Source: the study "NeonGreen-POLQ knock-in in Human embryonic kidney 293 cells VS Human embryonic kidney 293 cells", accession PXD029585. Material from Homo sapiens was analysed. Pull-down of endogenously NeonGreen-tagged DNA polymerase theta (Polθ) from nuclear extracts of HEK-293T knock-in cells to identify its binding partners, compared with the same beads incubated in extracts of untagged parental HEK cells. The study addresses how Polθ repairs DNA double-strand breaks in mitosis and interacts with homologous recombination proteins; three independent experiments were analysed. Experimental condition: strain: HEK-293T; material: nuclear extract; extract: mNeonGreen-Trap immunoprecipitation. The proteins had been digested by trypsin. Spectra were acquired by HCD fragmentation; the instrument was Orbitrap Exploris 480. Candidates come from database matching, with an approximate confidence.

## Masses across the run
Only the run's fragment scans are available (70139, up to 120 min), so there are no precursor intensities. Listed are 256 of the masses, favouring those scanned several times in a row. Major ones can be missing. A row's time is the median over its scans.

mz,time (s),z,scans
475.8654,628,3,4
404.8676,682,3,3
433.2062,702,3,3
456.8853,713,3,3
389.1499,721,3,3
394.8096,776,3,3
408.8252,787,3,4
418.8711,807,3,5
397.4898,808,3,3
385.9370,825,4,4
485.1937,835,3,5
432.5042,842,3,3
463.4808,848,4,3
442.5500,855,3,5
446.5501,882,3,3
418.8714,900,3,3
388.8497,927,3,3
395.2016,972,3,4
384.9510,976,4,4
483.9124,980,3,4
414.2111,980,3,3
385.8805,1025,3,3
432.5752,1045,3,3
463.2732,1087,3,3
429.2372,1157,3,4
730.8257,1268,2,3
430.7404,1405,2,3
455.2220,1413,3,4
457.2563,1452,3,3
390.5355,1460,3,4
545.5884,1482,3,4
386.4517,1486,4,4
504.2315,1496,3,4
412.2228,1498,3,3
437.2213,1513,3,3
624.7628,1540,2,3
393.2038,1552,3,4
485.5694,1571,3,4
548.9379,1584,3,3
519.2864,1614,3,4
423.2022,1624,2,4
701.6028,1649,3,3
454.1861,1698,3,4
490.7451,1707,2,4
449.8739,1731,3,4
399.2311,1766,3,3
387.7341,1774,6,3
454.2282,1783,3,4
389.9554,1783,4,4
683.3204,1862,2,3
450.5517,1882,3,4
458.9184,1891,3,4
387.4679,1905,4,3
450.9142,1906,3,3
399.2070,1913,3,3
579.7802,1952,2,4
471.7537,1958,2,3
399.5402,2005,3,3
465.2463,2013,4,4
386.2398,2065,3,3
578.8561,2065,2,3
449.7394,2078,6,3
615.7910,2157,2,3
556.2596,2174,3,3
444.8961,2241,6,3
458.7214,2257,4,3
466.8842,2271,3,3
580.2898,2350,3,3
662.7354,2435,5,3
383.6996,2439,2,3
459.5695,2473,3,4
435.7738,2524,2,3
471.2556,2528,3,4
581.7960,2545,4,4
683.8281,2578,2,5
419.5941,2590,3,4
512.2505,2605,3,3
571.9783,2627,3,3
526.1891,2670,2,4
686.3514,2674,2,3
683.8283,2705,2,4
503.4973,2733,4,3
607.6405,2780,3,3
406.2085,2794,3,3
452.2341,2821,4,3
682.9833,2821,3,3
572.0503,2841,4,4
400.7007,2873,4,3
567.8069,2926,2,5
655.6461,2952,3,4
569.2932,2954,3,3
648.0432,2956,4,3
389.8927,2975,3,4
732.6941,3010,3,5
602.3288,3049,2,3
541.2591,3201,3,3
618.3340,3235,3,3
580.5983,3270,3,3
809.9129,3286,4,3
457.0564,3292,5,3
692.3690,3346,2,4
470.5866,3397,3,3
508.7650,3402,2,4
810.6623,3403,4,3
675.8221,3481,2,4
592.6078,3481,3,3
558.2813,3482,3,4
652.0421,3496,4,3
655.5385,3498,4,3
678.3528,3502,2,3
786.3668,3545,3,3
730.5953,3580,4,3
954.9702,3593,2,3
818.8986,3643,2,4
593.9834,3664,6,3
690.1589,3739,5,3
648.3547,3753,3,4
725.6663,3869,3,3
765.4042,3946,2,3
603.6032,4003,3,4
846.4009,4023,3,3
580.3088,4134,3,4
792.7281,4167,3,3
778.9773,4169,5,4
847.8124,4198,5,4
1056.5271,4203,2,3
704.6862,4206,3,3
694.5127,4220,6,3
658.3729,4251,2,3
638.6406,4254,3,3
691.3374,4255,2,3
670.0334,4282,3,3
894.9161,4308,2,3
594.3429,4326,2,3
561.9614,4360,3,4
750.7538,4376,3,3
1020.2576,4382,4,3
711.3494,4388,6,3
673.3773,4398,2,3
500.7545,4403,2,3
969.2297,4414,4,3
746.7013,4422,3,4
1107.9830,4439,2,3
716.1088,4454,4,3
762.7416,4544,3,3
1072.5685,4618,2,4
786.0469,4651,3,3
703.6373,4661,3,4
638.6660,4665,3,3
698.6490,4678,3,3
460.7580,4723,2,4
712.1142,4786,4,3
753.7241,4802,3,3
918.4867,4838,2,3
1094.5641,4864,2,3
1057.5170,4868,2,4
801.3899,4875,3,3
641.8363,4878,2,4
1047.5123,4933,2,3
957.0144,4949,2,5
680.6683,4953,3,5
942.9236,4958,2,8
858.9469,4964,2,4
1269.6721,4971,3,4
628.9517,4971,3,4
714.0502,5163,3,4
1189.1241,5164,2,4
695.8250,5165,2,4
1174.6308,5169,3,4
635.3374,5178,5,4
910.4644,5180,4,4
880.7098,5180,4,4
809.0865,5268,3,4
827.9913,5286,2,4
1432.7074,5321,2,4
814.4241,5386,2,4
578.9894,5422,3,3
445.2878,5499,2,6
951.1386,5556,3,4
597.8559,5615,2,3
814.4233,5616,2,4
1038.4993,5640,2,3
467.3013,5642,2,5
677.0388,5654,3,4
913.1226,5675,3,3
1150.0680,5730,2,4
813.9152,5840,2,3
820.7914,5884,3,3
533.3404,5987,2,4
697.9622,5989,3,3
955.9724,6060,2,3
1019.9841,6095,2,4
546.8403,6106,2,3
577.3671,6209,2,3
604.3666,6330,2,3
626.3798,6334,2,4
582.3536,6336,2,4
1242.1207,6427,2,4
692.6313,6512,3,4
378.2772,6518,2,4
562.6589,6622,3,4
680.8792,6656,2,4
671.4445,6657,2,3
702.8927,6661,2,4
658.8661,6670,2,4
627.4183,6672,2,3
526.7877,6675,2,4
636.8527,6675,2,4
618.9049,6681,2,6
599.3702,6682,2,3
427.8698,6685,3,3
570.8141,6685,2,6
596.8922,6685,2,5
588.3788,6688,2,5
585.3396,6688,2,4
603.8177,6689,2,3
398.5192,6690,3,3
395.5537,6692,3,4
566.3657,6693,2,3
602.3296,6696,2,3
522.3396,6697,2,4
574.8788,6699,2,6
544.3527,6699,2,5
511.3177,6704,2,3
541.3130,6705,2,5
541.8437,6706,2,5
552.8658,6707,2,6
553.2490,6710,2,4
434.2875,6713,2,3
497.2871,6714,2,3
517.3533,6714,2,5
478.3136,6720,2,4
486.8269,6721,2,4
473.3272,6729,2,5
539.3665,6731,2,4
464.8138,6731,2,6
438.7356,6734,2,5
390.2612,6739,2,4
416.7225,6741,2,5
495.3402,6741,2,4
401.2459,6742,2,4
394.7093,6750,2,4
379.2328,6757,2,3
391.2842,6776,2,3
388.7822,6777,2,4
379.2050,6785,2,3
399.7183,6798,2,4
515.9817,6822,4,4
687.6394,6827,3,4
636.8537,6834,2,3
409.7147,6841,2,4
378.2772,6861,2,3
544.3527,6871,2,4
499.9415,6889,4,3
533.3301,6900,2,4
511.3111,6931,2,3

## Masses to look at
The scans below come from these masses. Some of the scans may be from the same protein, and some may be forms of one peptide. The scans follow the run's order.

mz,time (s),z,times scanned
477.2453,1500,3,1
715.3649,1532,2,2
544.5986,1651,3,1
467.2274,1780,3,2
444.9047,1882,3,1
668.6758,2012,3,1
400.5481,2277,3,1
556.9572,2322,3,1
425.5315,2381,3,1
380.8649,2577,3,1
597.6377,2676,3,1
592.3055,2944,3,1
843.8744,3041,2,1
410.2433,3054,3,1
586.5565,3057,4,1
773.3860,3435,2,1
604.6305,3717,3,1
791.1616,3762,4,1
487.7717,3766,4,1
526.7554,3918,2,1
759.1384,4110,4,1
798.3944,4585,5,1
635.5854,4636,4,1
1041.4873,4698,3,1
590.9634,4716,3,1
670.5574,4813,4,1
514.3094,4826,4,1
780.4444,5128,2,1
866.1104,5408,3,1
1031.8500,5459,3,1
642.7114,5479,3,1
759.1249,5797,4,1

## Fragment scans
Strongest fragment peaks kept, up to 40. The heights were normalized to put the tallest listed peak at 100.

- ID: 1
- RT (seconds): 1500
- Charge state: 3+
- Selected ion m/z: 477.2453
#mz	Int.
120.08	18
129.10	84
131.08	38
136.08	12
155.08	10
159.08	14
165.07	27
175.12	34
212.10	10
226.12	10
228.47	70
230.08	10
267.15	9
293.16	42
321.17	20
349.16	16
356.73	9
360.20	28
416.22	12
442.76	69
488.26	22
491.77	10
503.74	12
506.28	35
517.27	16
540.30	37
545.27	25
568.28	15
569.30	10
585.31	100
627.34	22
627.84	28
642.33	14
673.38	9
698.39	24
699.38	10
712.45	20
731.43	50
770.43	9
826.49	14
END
Top hit: M[Oxidation]QNDVKLPQGQR (0.99)
From: Mitochondrial dicarboxylate carrier (SLC25A10, Q9UBX3)
Peak labels: 175.12: y1 | 212.10: b2-CH4SO | 293.16: y5++ | 360.20: y3 | 488.26: y4 | 568.28: y5-NH3 | 569.30: y10-NH3++ | 585.31: y5 | 698.39: y6 | 826.49: y7

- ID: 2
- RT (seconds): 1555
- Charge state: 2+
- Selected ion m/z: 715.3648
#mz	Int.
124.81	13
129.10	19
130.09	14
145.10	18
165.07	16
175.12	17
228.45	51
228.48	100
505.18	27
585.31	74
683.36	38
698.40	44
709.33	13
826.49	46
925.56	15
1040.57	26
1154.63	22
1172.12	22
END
The same neutral mass as scan 1, in a different charge state. Shared peaks include that scan's y1, y5, y6 and y7.
Top hit: M[Oxidation]QNDVKLPQGQR (0.99)
From: Mitochondrial dicarboxylate carrier (SLC25A10, Q9UBX3)
Peak labels: 175.12: y1 | 505.18: b4 | 585.31: y5 | 683.36: prec-CH4SO++ | 698.40: y6 | 826.49: y7 | 925.56: y8 | 1040.57: y9 | 1154.63: y10

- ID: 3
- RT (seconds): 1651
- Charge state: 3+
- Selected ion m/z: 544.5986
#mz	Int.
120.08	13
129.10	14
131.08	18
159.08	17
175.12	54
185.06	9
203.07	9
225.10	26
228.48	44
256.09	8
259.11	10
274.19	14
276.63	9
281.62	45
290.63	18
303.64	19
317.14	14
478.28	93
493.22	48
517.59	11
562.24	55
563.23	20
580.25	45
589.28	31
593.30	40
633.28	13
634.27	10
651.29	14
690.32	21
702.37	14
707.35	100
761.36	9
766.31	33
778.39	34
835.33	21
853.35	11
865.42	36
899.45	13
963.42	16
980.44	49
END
Top hit: QRQQQGGM[Oxidation]INWNR (0.90)
From: Ubiquitin-associated domain-containing protein 2 (UBAC2, Q8NBM4)
Peak labels: 175.12: y1 | 589.28: y4 | 702.37: y5 | 899.45: y8-CH4SO
Likely also present: HSGPNSADSANDGFVR, 3+, precursor 544.24. Ions: 225.10: b2 | 274.19: y2 | 478.28: y4 | 493.22: b5 | 580.25: b6 | 593.30: y5 | 651.29: b7 | 707.35: y6 | 766.31: b8 | 778.39: y7 | 853.35: b9 | 865.42: y8 | 980.44: y9

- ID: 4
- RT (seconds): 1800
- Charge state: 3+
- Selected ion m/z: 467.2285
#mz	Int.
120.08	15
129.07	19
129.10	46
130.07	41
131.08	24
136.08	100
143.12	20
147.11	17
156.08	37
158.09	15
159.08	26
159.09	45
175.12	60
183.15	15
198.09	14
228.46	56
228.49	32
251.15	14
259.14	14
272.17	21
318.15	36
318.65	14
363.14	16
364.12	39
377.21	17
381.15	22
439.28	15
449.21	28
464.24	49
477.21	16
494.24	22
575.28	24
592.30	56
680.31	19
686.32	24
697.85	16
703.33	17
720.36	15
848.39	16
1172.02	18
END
Top hit: QDHLWQQSTTR (0.99)
From: Midasin (MDN1, Q9NU22)
Peak labels: 158.09: y1-NH3 | 159.09: imm. W | 175.12: y1 | 251.15: internal-HL | 259.14: y2-NH3 | 363.14: b3-H2O | 364.12: b3-NH3 | 377.21: y3 | 381.15: b3 | 464.24: y4 | 477.21: b4-NH3 | 494.24: b4 | 575.28: y5-NH3 | 592.30: y5 | 680.31: b5 | 703.33: y6-NH3 | 720.36: y6

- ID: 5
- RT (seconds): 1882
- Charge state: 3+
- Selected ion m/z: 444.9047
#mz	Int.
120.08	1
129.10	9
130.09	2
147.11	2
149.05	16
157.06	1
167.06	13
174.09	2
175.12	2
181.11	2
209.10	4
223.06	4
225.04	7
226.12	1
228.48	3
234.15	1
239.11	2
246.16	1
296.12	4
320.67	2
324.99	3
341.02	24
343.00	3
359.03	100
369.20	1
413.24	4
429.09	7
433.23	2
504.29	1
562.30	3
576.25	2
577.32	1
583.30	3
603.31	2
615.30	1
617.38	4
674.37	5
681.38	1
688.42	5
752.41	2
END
Top hit: NSSEKLPTELSK (0.90)
From: Coilin (COIL, P38432)
Peak labels: 129.10: y1-H2O | 130.09: y1-NH3 | 147.11: y1 | 174.09: a2 | 234.15: y2 | 577.32: y5 | 674.37: y6

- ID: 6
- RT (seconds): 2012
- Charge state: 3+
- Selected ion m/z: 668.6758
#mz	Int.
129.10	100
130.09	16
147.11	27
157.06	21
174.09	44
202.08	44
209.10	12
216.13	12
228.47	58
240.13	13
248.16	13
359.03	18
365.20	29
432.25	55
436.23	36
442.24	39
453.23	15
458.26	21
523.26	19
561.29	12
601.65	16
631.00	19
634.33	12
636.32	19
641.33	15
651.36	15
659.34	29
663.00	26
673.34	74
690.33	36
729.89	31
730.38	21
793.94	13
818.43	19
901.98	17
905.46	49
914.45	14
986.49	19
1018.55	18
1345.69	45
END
Relative to scan 5, the neutral mass is about 671.31 Da heavier. The peaks in common include scan 5's y1. Shifted by that mass: that scan's y2 to 905.46 (y8 here), y6 to 1345.69 (y12 here).
Top hit: NSSEKLPTELSKEEPSTK (0.99)
From: Coilin (COIL, P38432)
Peak labels: 129.10: y1-H2O | 130.09: y1-NH3 | 147.11: y1 | 174.09: a2 | 202.08: b2 | 216.13: internal-SK | 248.16: y2 | 432.25: y4 | 453.23: y8++ | 458.26: internal-SEKL | 561.29: y5 | 601.65: y16+++ | 641.33: b6-H2O | 659.34: b6 | 663.00: prec-NH3+++ | 673.34: y12++ | 690.33: y6 | 729.89: y13++ | 793.94: y14++ | 818.43: y7 | 901.98: y16++ | 905.46: y8 | 986.49: b9 | 1018.55: y9 | 1345.69: y12

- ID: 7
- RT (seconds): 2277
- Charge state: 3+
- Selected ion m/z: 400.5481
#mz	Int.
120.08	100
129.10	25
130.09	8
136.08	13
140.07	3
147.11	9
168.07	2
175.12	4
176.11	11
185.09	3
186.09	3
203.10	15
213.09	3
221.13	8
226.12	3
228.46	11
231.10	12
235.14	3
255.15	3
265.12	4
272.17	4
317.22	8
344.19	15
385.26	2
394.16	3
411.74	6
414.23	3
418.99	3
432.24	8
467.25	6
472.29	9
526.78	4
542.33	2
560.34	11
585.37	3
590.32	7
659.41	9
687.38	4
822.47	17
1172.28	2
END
Top hit: FTEYVKDGLK (0.99)
From: Mitochondrial import inner membrane translocase subunit Tim21 (TIMM21, Q9BVV7)
Peak labels: 120.08: imm. F | 129.10: y1-H2O | 130.09: y1-NH3 | 136.08: imm. Y | 147.11: y1 | 203.10: internal-TE-CO | 213.09: internal-TE-H2O | 221.13: a2 | 231.10: internal-TE | 317.22: y3 | 394.16: internal-TEY | 411.74: y7++ | 414.23: y4-H2O | 432.24: y4 | 467.25: y8-H2O++ | 526.78: y9++ | 542.33: y5-H2O | 560.34: y5 | 659.41: y6 | 822.47: y7

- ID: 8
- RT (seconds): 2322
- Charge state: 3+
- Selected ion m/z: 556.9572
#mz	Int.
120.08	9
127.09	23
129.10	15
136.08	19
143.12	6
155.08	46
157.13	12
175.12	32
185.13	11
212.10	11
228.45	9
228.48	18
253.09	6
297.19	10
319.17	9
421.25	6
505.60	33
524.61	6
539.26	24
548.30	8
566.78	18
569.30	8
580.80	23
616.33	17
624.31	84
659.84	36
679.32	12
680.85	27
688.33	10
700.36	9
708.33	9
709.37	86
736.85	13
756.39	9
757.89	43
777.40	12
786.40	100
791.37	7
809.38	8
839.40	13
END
Top hit: PGPGLSSQTAGAAGWRR (0.90)
From: Coilin (COIL, P38432)
Peak labels: 127.09: a2 | 155.08: b2 | 175.12: y1 | 212.10: internal-GPG | 505.60: y15+++ | 524.61: y16+++ | 580.80: y11++ | 624.31: y12++ | 680.85: y13++ | 700.36: y14-H2O++ | 709.37: y14++ | 756.39: y7-NH3 | 757.89: y15++ | 777.40: y16-H2O++ | 786.40: y16++

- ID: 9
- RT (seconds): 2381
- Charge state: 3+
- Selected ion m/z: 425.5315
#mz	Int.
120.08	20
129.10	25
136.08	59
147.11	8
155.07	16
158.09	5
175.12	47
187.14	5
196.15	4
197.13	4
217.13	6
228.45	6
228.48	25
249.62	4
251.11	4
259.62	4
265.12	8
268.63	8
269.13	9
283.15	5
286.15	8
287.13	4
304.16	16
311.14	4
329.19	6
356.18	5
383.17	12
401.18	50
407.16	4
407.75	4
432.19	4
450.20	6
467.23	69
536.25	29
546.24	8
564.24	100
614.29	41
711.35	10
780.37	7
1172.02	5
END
Top hit: ERDYPFYER (0.99)
From: RNA-binding protein 15 (RBM15, Q96T37)
Peak labels: 120.08: imm. F | 136.08: imm. Y | 158.09: y1-NH3 | 175.12: y1 | 269.13: b2-NH3 | 283.15: internal-FY-CO | 286.15: b2 | 287.13: y2-NH3 | 304.16: y2 | 311.14: internal-FY | 356.18: y5++ | 383.17: b3-H2O | 401.18: b3 | 450.20: y3-NH3 | 467.23: y3 | 536.25: a4 | 546.24: b4-H2O | 564.24: b4 | 614.29: y4 | 711.35: y5

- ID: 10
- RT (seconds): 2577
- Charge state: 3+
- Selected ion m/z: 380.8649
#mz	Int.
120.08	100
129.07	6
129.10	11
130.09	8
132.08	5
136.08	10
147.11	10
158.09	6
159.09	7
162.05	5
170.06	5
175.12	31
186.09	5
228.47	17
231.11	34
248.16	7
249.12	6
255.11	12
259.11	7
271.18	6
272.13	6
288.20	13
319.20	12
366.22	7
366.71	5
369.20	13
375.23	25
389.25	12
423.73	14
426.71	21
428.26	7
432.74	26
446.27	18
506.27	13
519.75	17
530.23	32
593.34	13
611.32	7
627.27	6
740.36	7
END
Top hit: EFDRFGTIR (0.99)
From: RNA-binding protein 15 (RBM15, Q96T37)
Peak labels: 120.08: imm. F | 158.09: y1-NH3 | 175.12: y1 | 249.12: a2 | 259.11: b2-H2O | 271.18: y2-NH3 | 272.13: internal-DR | 288.20: y2 | 366.22: y6-H2O++ | 366.71: y6-NH3++ | 375.23: y6++ | 389.25: y3 | 423.73: y7-H2O++ | 428.26: y4-H2O | 432.74: y7++ | 446.27: y4 | 506.27: y8++ | 530.23: b4-H2O | 593.34: y5

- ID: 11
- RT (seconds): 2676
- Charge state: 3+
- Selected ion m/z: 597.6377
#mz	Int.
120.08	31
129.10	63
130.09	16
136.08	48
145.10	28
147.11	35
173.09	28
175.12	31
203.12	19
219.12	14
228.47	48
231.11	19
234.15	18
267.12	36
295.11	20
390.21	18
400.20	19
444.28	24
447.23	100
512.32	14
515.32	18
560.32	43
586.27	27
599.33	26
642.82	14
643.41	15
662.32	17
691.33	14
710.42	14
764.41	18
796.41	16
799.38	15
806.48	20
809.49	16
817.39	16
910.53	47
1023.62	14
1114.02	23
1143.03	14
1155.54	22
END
Top hit: M[Oxidation]FTSTGSSGLYKAPLSK (0.90)
From: Ubiquitin-associated domain-containing protein 2 (UBAC2, Q8NBM4)
Peak labels: 120.08: imm. F | 129.10: y1-H2O | 130.09: y1-NH3 | 136.08: imm. Y | 147.11: y1 | 231.11: b2-CH4SO | 234.15: y2 | 267.12: a2 | 295.11: b2 | 444.28: y4 | 515.32: y5 | 643.41: y6 | 806.48: y7

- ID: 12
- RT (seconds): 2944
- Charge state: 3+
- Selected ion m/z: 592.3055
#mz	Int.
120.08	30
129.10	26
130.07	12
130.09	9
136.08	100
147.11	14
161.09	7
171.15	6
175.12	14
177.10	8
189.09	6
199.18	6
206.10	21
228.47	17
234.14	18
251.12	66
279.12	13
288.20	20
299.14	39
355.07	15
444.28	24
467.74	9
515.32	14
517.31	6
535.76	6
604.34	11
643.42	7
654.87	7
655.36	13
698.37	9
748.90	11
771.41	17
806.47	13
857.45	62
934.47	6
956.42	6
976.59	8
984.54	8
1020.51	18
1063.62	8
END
Against scan 11, this peptide measures about 16.00 Da lighter. The peaks in common include scan 11's y1, y2, y4, y5, y6 and y7. Moved by the same mass: that scan's b2 to 279.12.
Top hit: MFTSTGSSGLYKAPLSK (0.99)
From: Ubiquitin-associated domain-containing protein 2 (UBAC2, Q8NBM4)
Peak labels: 120.08: imm. F | 129.10: y1-H2O | 130.09: y1-NH3 | 136.08: imm. Y | 147.11: y1 | 161.09: internal-TS-CO | 189.09: internal-TS | 234.14: y2 | 251.12: a2 | 279.12: b2 | 444.28: y4 | 515.32: y5 | 604.34: y12++ | 643.42: y6 | 654.87: y13++ | 698.37: y14++ | 748.90: y15++ | 806.47: y7 | 976.59: y9 | 1063.62: y10

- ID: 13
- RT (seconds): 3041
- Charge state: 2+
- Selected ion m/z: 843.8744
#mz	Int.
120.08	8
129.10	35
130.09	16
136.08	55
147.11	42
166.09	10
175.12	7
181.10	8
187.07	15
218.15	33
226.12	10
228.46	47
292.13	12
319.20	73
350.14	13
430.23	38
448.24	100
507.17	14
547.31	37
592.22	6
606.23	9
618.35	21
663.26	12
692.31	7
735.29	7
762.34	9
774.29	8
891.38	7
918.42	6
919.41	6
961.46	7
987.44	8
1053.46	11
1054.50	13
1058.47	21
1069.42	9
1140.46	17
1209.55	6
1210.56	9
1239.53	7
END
Top hit: GEYQGVFHC[Trioxidation]AVETAK (0.90)
From: Mitochondrial dicarboxylate carrier (SLC25A10, Q9UBX3)
Peak labels: 120.08: imm. F | 129.10: y1-H2O | 130.09: y1-NH3 | 136.08: imm. Y | 147.11: y1 | 187.07: b2 | 218.15: y2 | 292.13: internal-YQ | 319.20: y3 | 350.14: b3 | 430.23: y4-H2O | 448.24: y4 | 507.17: internal-FHC[Trioxidation]A | 547.31: y5 | 618.35: y6 | 735.29: b13++ | 918.42: b8 | 1053.46: y9 | 1069.42: b9 | 1140.46: b10 | 1209.55: y11 | 1210.56: y11 13C | 1239.53: b11

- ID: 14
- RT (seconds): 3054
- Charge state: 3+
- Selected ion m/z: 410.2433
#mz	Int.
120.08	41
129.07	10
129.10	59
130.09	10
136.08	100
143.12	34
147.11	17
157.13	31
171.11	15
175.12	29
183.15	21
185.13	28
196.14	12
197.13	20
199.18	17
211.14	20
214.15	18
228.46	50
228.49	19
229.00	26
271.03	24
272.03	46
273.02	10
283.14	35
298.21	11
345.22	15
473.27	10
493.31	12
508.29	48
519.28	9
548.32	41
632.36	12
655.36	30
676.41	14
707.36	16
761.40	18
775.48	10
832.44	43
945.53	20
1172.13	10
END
Top hit: VAILAELDKEK (0.99)
From: SOSS complex subunit C (INIP, Q9NRY2)
Peak labels: 129.10: y1-H2O | 130.09: y1-NH3 | 143.12: a2 | 147.11: y1 | 171.11: b2 | 473.27: y8++ | 519.28: y4 | 632.36: y5 | 761.40: y6 | 832.44: y7 | 945.53: y8

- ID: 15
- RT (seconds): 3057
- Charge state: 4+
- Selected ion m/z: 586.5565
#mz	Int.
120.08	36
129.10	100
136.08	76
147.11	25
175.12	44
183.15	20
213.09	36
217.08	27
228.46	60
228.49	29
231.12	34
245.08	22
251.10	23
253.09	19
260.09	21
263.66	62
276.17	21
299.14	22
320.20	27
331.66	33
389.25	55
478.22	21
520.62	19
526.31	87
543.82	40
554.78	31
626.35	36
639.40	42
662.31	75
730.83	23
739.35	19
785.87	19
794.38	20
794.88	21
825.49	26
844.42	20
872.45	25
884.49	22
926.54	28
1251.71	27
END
Top hit: KHDEASSLSHPDLTSVIHLTR (0.90)
From: Midasin (MDN1, Q9NU22)
Peak labels: 175.12: y1 | 263.66: y4++ | 276.17: y2 | 320.20: y5++ | 389.25: y3 | 478.22: b9++ | 526.31: y4 | 626.35: y11++ | 639.40: y5 | 794.38: b15-H2O++ | 794.88: b15-H2O++ 13C | 825.49: y7 | 926.54: y8 | 1251.71: y11

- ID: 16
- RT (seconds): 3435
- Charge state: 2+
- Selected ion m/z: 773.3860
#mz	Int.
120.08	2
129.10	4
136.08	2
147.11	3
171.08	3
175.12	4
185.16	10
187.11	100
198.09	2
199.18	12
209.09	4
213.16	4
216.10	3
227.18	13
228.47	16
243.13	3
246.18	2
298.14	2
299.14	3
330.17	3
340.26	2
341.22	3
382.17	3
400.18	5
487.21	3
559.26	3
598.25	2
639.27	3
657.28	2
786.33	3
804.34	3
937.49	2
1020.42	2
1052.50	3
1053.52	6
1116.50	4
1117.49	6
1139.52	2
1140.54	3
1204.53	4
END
Top hit: LIIESPSNTSSTEPA (0.60)
From: Coilin (COIL, P38432), if the peptide is right
Peak labels: 187.11: y2 | 198.09: internal-NT-H2O | 199.18: a2 | 216.10: internal-NT | 227.18: b2 | 243.13: internal-IE | 298.14: y3-H2O | 299.14: internal-PSN | 330.17: internal-IES | 340.26: b3 | 400.18: internal-PSNT | 487.21: internal-PSNTS | 937.49: b9-H2O

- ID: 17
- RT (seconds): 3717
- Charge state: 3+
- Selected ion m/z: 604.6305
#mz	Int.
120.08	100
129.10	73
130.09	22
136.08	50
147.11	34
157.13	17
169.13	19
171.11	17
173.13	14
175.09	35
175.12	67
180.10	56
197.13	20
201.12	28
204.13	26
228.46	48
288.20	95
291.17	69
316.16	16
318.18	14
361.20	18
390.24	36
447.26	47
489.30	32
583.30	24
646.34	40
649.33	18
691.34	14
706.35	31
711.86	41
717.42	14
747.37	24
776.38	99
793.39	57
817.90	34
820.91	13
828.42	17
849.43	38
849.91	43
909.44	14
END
Top hit: LM[Oxidation]EMGFSRGDALEALR (0.90)
From: Ubiquitin-associated domain-containing protein 2 (UBAC2, Q8NBM4)
Peak labels: 120.08: imm. F | 175.12: y1 | 197.13: b2-CH4SO | 288.20: y2 | 583.30: prec-CH4SO+++ | 646.34: y12++ | 711.86: y13++ | 776.38: y14++ | 817.90: y15-CH4SO++ | 849.91: y15++

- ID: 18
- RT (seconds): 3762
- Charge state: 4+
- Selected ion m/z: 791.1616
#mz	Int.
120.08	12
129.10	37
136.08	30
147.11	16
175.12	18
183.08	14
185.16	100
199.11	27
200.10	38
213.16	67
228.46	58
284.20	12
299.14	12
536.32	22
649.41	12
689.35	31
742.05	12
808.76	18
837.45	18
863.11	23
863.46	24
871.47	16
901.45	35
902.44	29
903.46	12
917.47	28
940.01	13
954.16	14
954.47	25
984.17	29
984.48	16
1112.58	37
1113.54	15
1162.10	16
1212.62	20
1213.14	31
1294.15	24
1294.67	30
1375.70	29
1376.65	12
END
Top hit: VLAQYYTVTDEHHRSEEELLVIFNKK (0.90)
From: Cell growth-regulating nucleolar protein (LYAR, Q9NX58)
Peak labels: 120.08: imm. F | 129.10: y1-H2O | 136.08: imm. Y | 147.11: y1 | 185.16: a2 | 200.10: internal-AQ | 213.16: b2 | 284.20: b3 | 536.32: y4 | 649.41: y5 | 742.05: y18+++ | 808.76: y20+++ | 863.11: y21+++ | 871.47: y14++ | 917.47: y22+++ | 940.01: y15++ | 1112.58: y18++ | 1162.10: y19++ | 1212.62: y20++ | 1294.15: y21++ | 1375.70: y22++

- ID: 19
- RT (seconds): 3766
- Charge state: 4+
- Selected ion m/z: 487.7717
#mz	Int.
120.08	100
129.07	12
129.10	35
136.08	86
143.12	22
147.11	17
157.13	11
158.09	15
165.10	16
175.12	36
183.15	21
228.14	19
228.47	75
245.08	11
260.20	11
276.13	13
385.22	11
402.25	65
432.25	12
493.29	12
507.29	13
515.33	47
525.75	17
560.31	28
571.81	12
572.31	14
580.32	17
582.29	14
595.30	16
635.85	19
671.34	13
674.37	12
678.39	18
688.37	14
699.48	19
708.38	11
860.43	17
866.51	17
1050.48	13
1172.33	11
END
Top hit: IRKEPLEFEQYLNLR (0.99)
From: DnaJ homolog subfamily C member 13 (DNAJC13, O75165)
Peak labels: 120.08: imm. F | 136.08: imm. Y | 158.09: y1-NH3 | 175.12: y1 | 228.14: internal-LN | 385.22: y3-NH3 | 402.25: y3 | 507.29: b8++ | 515.33: y4 | 571.81: b9++ | 572.31: b9++ 13C | 635.85: b10++ | 678.39: y5 | 866.51: b7

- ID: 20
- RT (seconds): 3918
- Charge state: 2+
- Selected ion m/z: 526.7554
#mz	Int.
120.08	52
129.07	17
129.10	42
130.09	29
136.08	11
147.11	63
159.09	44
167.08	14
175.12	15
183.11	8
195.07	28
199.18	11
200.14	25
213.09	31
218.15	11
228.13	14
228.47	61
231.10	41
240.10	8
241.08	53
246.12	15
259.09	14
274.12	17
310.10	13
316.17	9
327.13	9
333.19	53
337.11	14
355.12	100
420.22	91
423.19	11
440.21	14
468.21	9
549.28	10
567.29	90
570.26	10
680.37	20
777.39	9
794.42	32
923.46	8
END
Top hit: EENLFSWK (0.99)
From: Coilin (COIL, P38432)
Peak labels: 120.08: imm. F | 129.10: y1-H2O | 130.09: y1-NH3 | 147.11: y1 | 159.09: imm. W | 200.14: internal-NL-CO | 228.13: internal-NL | 231.10: a2 | 241.08: b2-H2O | 246.12: internal-SW-CO | 259.09: b2 | 274.12: internal-SW | 316.17: y2-NH3 | 333.19: y2 | 355.12: b3-H2O | 420.22: y3 | 468.21: b4-H2O | 549.28: y4-H2O | 567.29: y4 | 680.37: y5 | 777.39: y6-NH3 | 794.42: y6 | 923.46: y7

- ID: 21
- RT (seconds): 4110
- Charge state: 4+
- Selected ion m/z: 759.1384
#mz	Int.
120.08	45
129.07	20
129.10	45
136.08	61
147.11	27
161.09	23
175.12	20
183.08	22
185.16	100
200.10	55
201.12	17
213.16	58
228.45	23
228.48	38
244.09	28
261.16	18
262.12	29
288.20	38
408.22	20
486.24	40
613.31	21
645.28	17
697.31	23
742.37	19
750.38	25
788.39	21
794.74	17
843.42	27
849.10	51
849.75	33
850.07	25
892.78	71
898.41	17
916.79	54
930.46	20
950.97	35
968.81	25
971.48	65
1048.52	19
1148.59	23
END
Compared with scan 18, the neutral mass is about 128.09 Da lighter. The peaks in common include that scan's b2 and y1. Moved by the same mass, divided by the ion's charge: scan 18's y4 to 408.22 (y3 here), y18++ to 1048.52 (y17++ here), y20++ to 1148.59 (y19++ here).
Top hit: VLAQYYTVTDEHHRSEEELLVIFNK (0.90)
From: Cell growth-regulating nucleolar protein (LYAR, Q9NX58)
Peak labels: 120.08: imm. F | 129.10: y1-H2O | 136.08: imm. Y | 147.11: y1 | 185.16: a2 | 213.16: b2 | 261.16: y2 | 408.22: y3 | 1048.52: y17++ | 1148.59: y19++

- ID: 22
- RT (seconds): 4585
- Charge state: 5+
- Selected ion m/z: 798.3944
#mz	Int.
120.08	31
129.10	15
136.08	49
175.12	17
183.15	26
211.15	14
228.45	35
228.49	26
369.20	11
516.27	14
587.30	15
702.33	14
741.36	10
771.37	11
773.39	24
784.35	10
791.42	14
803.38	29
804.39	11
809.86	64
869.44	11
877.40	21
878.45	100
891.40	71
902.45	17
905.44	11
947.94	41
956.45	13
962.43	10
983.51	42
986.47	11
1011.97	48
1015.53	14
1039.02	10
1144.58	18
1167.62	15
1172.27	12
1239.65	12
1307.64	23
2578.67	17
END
Top hit: VDFADTEHRYQQQYLQPLPLTHYELVTDAFGHR (0.99)
From: RNA-binding protein 15 (RBM15, Q96T37)
Peak labels: 120.08: imm. F | 136.08: imm. Y | 175.12: y1 | 183.15: internal-PL-CO | 211.15: internal-PL | 369.20: y3 | 516.27: y4 | 587.30: y5 | 702.33: y6 | 741.36: internal-PLTHYE | 773.39: y13++ | 803.38: y7 | 809.86: b13++ | 869.44: y15-H2O++ | 878.45: y15++ | 891.40: b14++ | 902.45: y8 | 947.94: b15++ | 983.51: y17++ | 1011.97: b16++ | 1015.53: y9 | 1039.02: y18-NH3++ | 1144.58: y10 | 1307.64: y11

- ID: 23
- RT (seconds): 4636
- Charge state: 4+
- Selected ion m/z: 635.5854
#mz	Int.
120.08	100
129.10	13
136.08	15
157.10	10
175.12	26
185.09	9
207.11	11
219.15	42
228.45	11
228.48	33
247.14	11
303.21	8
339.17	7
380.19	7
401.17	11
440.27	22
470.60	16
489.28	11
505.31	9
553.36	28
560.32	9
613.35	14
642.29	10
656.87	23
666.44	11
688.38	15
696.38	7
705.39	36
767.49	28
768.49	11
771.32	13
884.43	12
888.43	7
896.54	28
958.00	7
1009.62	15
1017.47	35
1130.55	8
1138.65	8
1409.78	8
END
Top hit: FVELHFDELPSSELETILHKR (0.99)
From: Midasin (MDN1, Q9NU22)
Peak labels: 120.08: imm. F | 157.10: internal-PS-CO | 175.12: y1 | 185.09: internal-PS | 219.15: a2 | 247.14: b2 | 303.21: y2 | 380.19: internal-ELH | 401.17: internal-PSSE | 440.27: y3 | 470.60: y12+++ | 489.28: b4 | 505.31: y8++ | 553.36: y4 | 613.35: y10++ | 656.87: y11++ | 666.44: y5 | 696.38: y12-H2O++ | 705.39: y12++ | 767.49: y6 | 888.43: b7 | 896.54: y7 | 1009.62: y8 | 1017.47: b8 | 1130.55: b9 | 1138.65: y9 | 1409.78: y12

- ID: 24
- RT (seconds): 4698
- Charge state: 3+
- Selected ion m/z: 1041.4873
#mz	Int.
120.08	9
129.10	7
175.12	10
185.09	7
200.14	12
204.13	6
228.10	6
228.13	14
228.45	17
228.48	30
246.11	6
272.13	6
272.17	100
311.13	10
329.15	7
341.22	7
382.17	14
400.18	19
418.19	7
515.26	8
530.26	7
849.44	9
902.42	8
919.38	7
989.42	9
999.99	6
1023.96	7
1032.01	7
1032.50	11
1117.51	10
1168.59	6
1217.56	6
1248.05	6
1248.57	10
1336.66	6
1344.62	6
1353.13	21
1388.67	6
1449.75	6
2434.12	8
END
Top hit: SGTTAPLGFDEMEVEIQTVKTEEDQDPR (0.90)
From: Midasin (MDN1, Q9NU22)
Peak labels: 120.08: imm. F | 175.12: y1 | 228.10: b3-H2O | 246.11: b3 | 272.17: y2 | 329.15: b4-H2O | 400.18: b5-H2O | 418.19: b5 | 515.26: b6 | 530.26: internal-PLGFD | 989.42: y8 | 1117.51: y9 | 1248.05: y21++ | 1344.62: y23-NH3++ | 1353.13: y23++ | 1388.67: y24++

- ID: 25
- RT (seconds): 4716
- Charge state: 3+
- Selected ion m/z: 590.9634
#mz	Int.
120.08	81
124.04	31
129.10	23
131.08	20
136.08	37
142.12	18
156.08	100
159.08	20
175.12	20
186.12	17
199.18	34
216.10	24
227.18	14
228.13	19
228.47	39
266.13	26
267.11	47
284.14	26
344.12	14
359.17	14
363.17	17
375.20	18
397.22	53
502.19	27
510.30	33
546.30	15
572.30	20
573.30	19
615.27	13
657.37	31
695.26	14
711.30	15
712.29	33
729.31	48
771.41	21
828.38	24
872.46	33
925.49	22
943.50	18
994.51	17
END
Top hit: ASNNDLNVATNFLLQH (0.99)
From: Ubiquitin-associated domain-containing protein 2 (UBAC2, Q8NBM4)
Peak labels: 120.08: imm. F | 131.08: a2 | 156.08: y1 | 159.08: b2 | 199.18: internal-LL-CO | 216.10: internal-TN | 227.18: internal-LL | 228.13: internal-LN | 266.13: y2-H2O | 267.11: y2-NH3 | 284.14: y2 | 344.12: internal-NND | 363.17: internal-TNF | 397.22: y3 | 502.19: b5 | 510.30: y4 | 615.27: b6 | 657.37: y5 | 711.30: b7-H2O | 712.29: b7-NH3 | 729.31: b7 | 771.41: y6 | 828.38: b8 | 872.46: y7 | 925.49: y8-H2O | 943.50: y8

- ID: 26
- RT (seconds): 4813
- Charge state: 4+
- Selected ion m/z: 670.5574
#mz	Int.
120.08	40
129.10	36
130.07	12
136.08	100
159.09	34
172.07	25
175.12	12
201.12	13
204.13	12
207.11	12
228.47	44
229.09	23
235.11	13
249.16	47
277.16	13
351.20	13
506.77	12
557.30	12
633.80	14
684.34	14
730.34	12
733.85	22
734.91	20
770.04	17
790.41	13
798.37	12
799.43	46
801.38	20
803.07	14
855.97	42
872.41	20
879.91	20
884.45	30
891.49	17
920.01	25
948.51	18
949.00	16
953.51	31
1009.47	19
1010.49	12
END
Top hit: GDSWAYIQYESLDAAHAAWTHMR (0.90)
From: RNA-binding protein 15 (RBM15, Q96T37)
Peak labels: 136.08: imm. Y | 159.09: imm. W | 175.12: y1 | 633.80: y11++ | 730.34: y5 | 733.85: y13++ | 798.37: y14++ | 801.38: y6 | 872.41: y7 | 879.91: y15++ | 1009.47: y8

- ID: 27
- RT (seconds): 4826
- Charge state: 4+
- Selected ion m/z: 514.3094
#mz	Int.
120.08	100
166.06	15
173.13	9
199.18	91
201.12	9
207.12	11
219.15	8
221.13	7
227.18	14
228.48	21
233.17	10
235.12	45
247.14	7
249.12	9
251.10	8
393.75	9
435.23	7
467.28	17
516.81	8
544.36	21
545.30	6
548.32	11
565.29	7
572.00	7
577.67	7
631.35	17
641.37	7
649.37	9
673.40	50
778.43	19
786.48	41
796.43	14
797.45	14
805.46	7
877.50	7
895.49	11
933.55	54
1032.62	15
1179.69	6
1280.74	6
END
Top hit: LIPHTVLTFVFLEQLRK (0.99)
From: Mitochondrial dicarboxylate carrier (SLC25A10, Q9UBX3)
Peak labels: 120.08: imm. F | 173.13: internal-TV-CO | 199.18: a2 | 201.12: internal-TV | 207.12: internal-PH-CO | 219.15: internal-FV-CO | 221.13: internal-TF-CO | 227.18: b2 | 235.12: internal-PH | 247.14: internal-FV | 249.12: internal-TF | 393.75: y6++ | 435.23: internal-PHTV | 467.28: y7++ | 516.81: y8++ | 544.36: y4 | 548.32: internal-PHTVL | 577.67: y14+++ | 649.37: internal-PHTVLT | 673.40: y5 | 786.48: y6 | 933.55: y7 | 1032.62: y8 | 1179.69: y9 | 1280.74: y10

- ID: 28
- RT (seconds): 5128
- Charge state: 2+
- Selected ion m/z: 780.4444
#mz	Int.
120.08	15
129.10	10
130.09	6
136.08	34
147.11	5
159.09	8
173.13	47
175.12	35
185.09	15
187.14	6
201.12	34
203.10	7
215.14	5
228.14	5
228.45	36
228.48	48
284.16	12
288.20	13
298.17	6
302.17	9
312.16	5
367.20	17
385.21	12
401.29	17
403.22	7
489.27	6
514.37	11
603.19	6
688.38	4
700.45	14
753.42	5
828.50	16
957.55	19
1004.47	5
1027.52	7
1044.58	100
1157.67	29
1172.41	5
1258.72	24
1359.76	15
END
Top hit: SLTTLSEQWIILR (0.99)
From: Midasin (MDN1, Q9NU22)
Peak labels: 159.09: imm. W | 173.13: a2 | 175.12: y1 | 185.09: internal-TT-H2O | 187.14: internal-LT-CO | 201.12: b2 | 203.10: internal-TT | 215.14: internal-LT | 284.16: b3-H2O | 288.20: y2 | 302.17: b3 | 385.21: b4-H2O | 401.29: y3 | 403.22: b4 | 514.37: y4 | 700.45: y5 | 828.50: y6 | 957.55: y7 | 1044.58: y8 | 1157.67: y9 | 1258.72: y10 | 1359.76: y11

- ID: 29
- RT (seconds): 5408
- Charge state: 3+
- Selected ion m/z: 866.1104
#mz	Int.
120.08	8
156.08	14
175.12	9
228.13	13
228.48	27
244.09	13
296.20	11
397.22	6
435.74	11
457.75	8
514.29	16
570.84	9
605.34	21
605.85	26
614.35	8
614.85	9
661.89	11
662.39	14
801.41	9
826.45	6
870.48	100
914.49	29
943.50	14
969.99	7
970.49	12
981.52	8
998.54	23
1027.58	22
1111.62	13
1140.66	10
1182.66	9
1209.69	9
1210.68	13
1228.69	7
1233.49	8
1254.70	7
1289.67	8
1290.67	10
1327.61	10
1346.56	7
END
Against scan 25, this peptide measures about 825.44 Da heavier. The peaks in common include that scan's y1, y3 and y8. Shifted by that mass: scan 25's b5 to 1327.61 (b13 here).
Top hit: GDALEALRASNNDLNVATNFLLQH (0.90)
From: Ubiquitin-associated domain-containing protein 2 (UBAC2, Q8NBM4)
Peak labels: 120.08: imm. F | 156.08: y1 | 244.09: b3 | 397.22: y3 | 826.45: b8 | 943.50: y8 | 1327.61: b13

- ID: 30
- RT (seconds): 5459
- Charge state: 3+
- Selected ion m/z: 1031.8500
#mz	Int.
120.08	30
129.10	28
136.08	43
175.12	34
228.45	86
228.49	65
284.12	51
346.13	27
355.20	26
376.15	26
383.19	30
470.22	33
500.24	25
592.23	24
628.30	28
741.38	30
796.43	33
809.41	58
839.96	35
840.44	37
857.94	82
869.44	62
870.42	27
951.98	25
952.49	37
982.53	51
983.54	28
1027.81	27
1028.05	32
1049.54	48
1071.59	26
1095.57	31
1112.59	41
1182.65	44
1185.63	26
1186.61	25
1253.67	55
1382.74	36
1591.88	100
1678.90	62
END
Top hit: LSEEYTFYPDAVSPLQASILQLQHGMR (0.90)
From: Midasin (MDN1, Q9NU22)
Peak labels: 120.08: imm. F | 136.08: imm. Y | 175.12: y1 | 284.12: internal-PDA | 346.13: internal-SEE | 355.20: internal-AVSP | 376.15: internal-YPD | 383.19: internal-PDAV | 470.22: internal-PDAVS | 500.24: y4 | 628.30: y5 | 741.38: y6 | 796.43: y14++ | 839.96: y15++ | 869.44: y7 | 982.53: y8 | 1112.59: y20++ | 1182.65: y10 | 1253.67: y11 | 1591.88: y14 | 1678.90: y15

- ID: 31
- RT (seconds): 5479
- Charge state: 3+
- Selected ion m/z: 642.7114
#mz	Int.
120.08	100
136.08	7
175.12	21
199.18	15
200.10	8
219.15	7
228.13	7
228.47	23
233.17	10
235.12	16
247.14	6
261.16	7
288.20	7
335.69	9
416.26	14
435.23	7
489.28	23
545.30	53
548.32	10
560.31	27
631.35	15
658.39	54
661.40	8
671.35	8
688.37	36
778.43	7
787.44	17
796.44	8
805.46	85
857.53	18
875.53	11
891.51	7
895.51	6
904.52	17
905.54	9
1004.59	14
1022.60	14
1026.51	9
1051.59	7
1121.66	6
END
Relative to scan 27, this peptide measures about 128.10 Da lighter. Shifted by that mass: that scan's y4 to 416.26 (y3 here), y5 to 545.30 (y4 here), y6 to 658.39 (y5 here), y7 to 805.46 (y6 here), y8 to 904.52 (y7 here).
Top hit: LIPHTVLTFVFLEQLR (0.99)
From: Mitochondrial dicarboxylate carrier (SLC25A10, Q9UBX3)
Peak labels: 120.08: imm. F | 175.12: y1 | 199.18: a2 | 219.15: internal-FV-CO | 233.17: internal-FL-CO | 235.12: internal-PH | 247.14: internal-FV | 261.16: internal-FL | 288.20: y2 | 416.26: y3 | 435.23: internal-PHTV | 545.30: y4 | 548.32: internal-PHTVL | 658.39: y5 | 661.40: b6 | 787.44: y6-H2O | 805.46: y6 | 857.53: b8-H2O | 875.53: b8 | 904.52: y7 | 1004.59: b9-H2O | 1022.60: b9 | 1051.59: y8 | 1121.66: b10

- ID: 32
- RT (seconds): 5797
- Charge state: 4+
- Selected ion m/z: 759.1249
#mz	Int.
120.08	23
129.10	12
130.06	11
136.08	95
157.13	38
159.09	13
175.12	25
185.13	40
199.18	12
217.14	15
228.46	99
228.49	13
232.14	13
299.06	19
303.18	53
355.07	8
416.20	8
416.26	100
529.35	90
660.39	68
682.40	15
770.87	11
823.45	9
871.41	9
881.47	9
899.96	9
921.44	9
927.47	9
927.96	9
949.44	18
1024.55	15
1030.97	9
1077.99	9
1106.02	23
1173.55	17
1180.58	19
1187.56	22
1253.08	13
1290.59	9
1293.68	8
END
Top hit: LAEPTEKEYDWLQHLANDGYMLLAGR (0.90)
From: Midasin (MDN1, Q9NU22)
Peak labels: 136.08: imm. Y | 157.13: a2 | 159.09: imm. W | 175.12: y1 | 185.13: b2 | 232.14: y2 | 303.18: y3 | 416.26: y4 | 529.35: y5 | 660.39: y6 | 823.45: y7 | 927.47: b15++ | 1106.02: b19++ | 1180.58: y11 | 1187.56: b20++ | 1253.08: b21++ | 1293.68: y12

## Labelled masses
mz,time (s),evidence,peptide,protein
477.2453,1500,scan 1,M[Oxidation]QNDVKLPQGQR,SLC25A10
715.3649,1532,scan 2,M[Oxidation]QNDVKLPQGQR,SLC25A10
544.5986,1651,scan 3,QRQQQGGM[Oxidation]INWNR,UBAC2
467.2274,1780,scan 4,QDHLWQQSTTR,MDN1
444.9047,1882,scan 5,NSSEKLPTELSK,COIL
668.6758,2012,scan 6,NSSEKLPTELSKEEPSTK,COIL
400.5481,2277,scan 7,FTEYVKDGLK,TIMM21
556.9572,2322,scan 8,PGPGLSSQTAGAAGWRR,COIL
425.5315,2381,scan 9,ERDYPFYER,RBM15
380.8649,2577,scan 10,EFDRFGTIR,RBM15
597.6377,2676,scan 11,M[Oxidation]FTSTGSSGLYKAPLSK,UBAC2
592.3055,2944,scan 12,MFTSTGSSGLYKAPLSK,UBAC2
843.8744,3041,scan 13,GEYQGVFHC[Trioxidation]AVETAK,SLC25A10
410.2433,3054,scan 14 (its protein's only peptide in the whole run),VAILAELDKEK,INIP (rests on one peptide)
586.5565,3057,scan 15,KHDEASSLSHPDLTSVIHLTR,MDN1
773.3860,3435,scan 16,LIIESPSNTSSTEPA (uncertain),"COIL, if the peptide is right"
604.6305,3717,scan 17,LM[Oxidation]EMGFSRGDALEALR,UBAC2
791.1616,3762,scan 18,VLAQYYTVTDEHHRSEEELLVIFNKK,LYAR
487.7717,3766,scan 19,IRKEPLEFEQYLNLR,DNAJC13
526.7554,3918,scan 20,EENLFSWK,COIL
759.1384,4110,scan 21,VLAQYYTVTDEHHRSEEELLVIFNK,LYAR
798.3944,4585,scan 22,VDFADTEHRYQQQYLQPLPLTHYELVTDAFGHR,RBM15
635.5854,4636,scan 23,FVELHFDELPSSELETILHKR,MDN1
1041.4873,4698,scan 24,SGTTAPLGFDEMEVEIQTVKTEEDQDPR,MDN1
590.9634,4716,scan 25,ASNNDLNVATNFLLQH,UBAC2
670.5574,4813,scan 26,GDSWAYIQYESLDAAHAAWTHMR,RBM15
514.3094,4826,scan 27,LIPHTVLTFVFLEQLRK,SLC25A10
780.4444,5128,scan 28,SLTTLSEQWIILR,MDN1
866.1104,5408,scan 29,GDALEALRASNNDLNVATNFLLQH,UBAC2
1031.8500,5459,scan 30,LSEEYTFYPDAVSPLQASILQLQHGMR,MDN1
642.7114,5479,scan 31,LIPHTVLTFVFLEQLR,SLC25A10
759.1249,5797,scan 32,LAEPTEKEYDWLQHLANDGYMLLAGR,MDN1

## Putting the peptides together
- Scans 1, 2, 13, 27 and 31: 4 peptides of Mitochondrial dicarboxylate carrier (SLC25A10, Q9UBX3). These scans cover residues 127-138, 232-246 and 263-279 of its 287 residues.
- Scans 3, 11, 12, 17, 25 and 29: 5 peptides of Ubiquitin-associated domain-containing protein 2 (UBAC2, Q8NBM4). These scans cover residues 1-17, 265-277 and 313-344 of its 344 residues.
- Scans 4, 15, 23, 24, 28, 30 and 32: 7 peptides of Midasin (MDN1, Q9NU22). These scans cover residues 1215-1235, 1284-1309, 2906-2926, 3386-3412, 4242-4254, 4376-4386 and 5214-5241 of its 5596 residues.
- Scans 5, 6, 8 and 20: 4 peptides of Coilin (COIL, P38432). These scans cover residues 270-287, 353-369 and 398-405 of its 576 residues. Scan 16 may belong here too.
- Scans 9, 10, 22 and 26: 4 peptides of RNA-binding protein 15 (RBM15, Q96T37). These scans cover residues 330-338, 474-482, 489-511 and 524-556 of its 977 residues.
- Scans 18 and 21: 2 peptides of Cell growth-regulating nucleolar protein (LYAR, Q9NX58). These scans cover residues 336-361 of its 379 residues.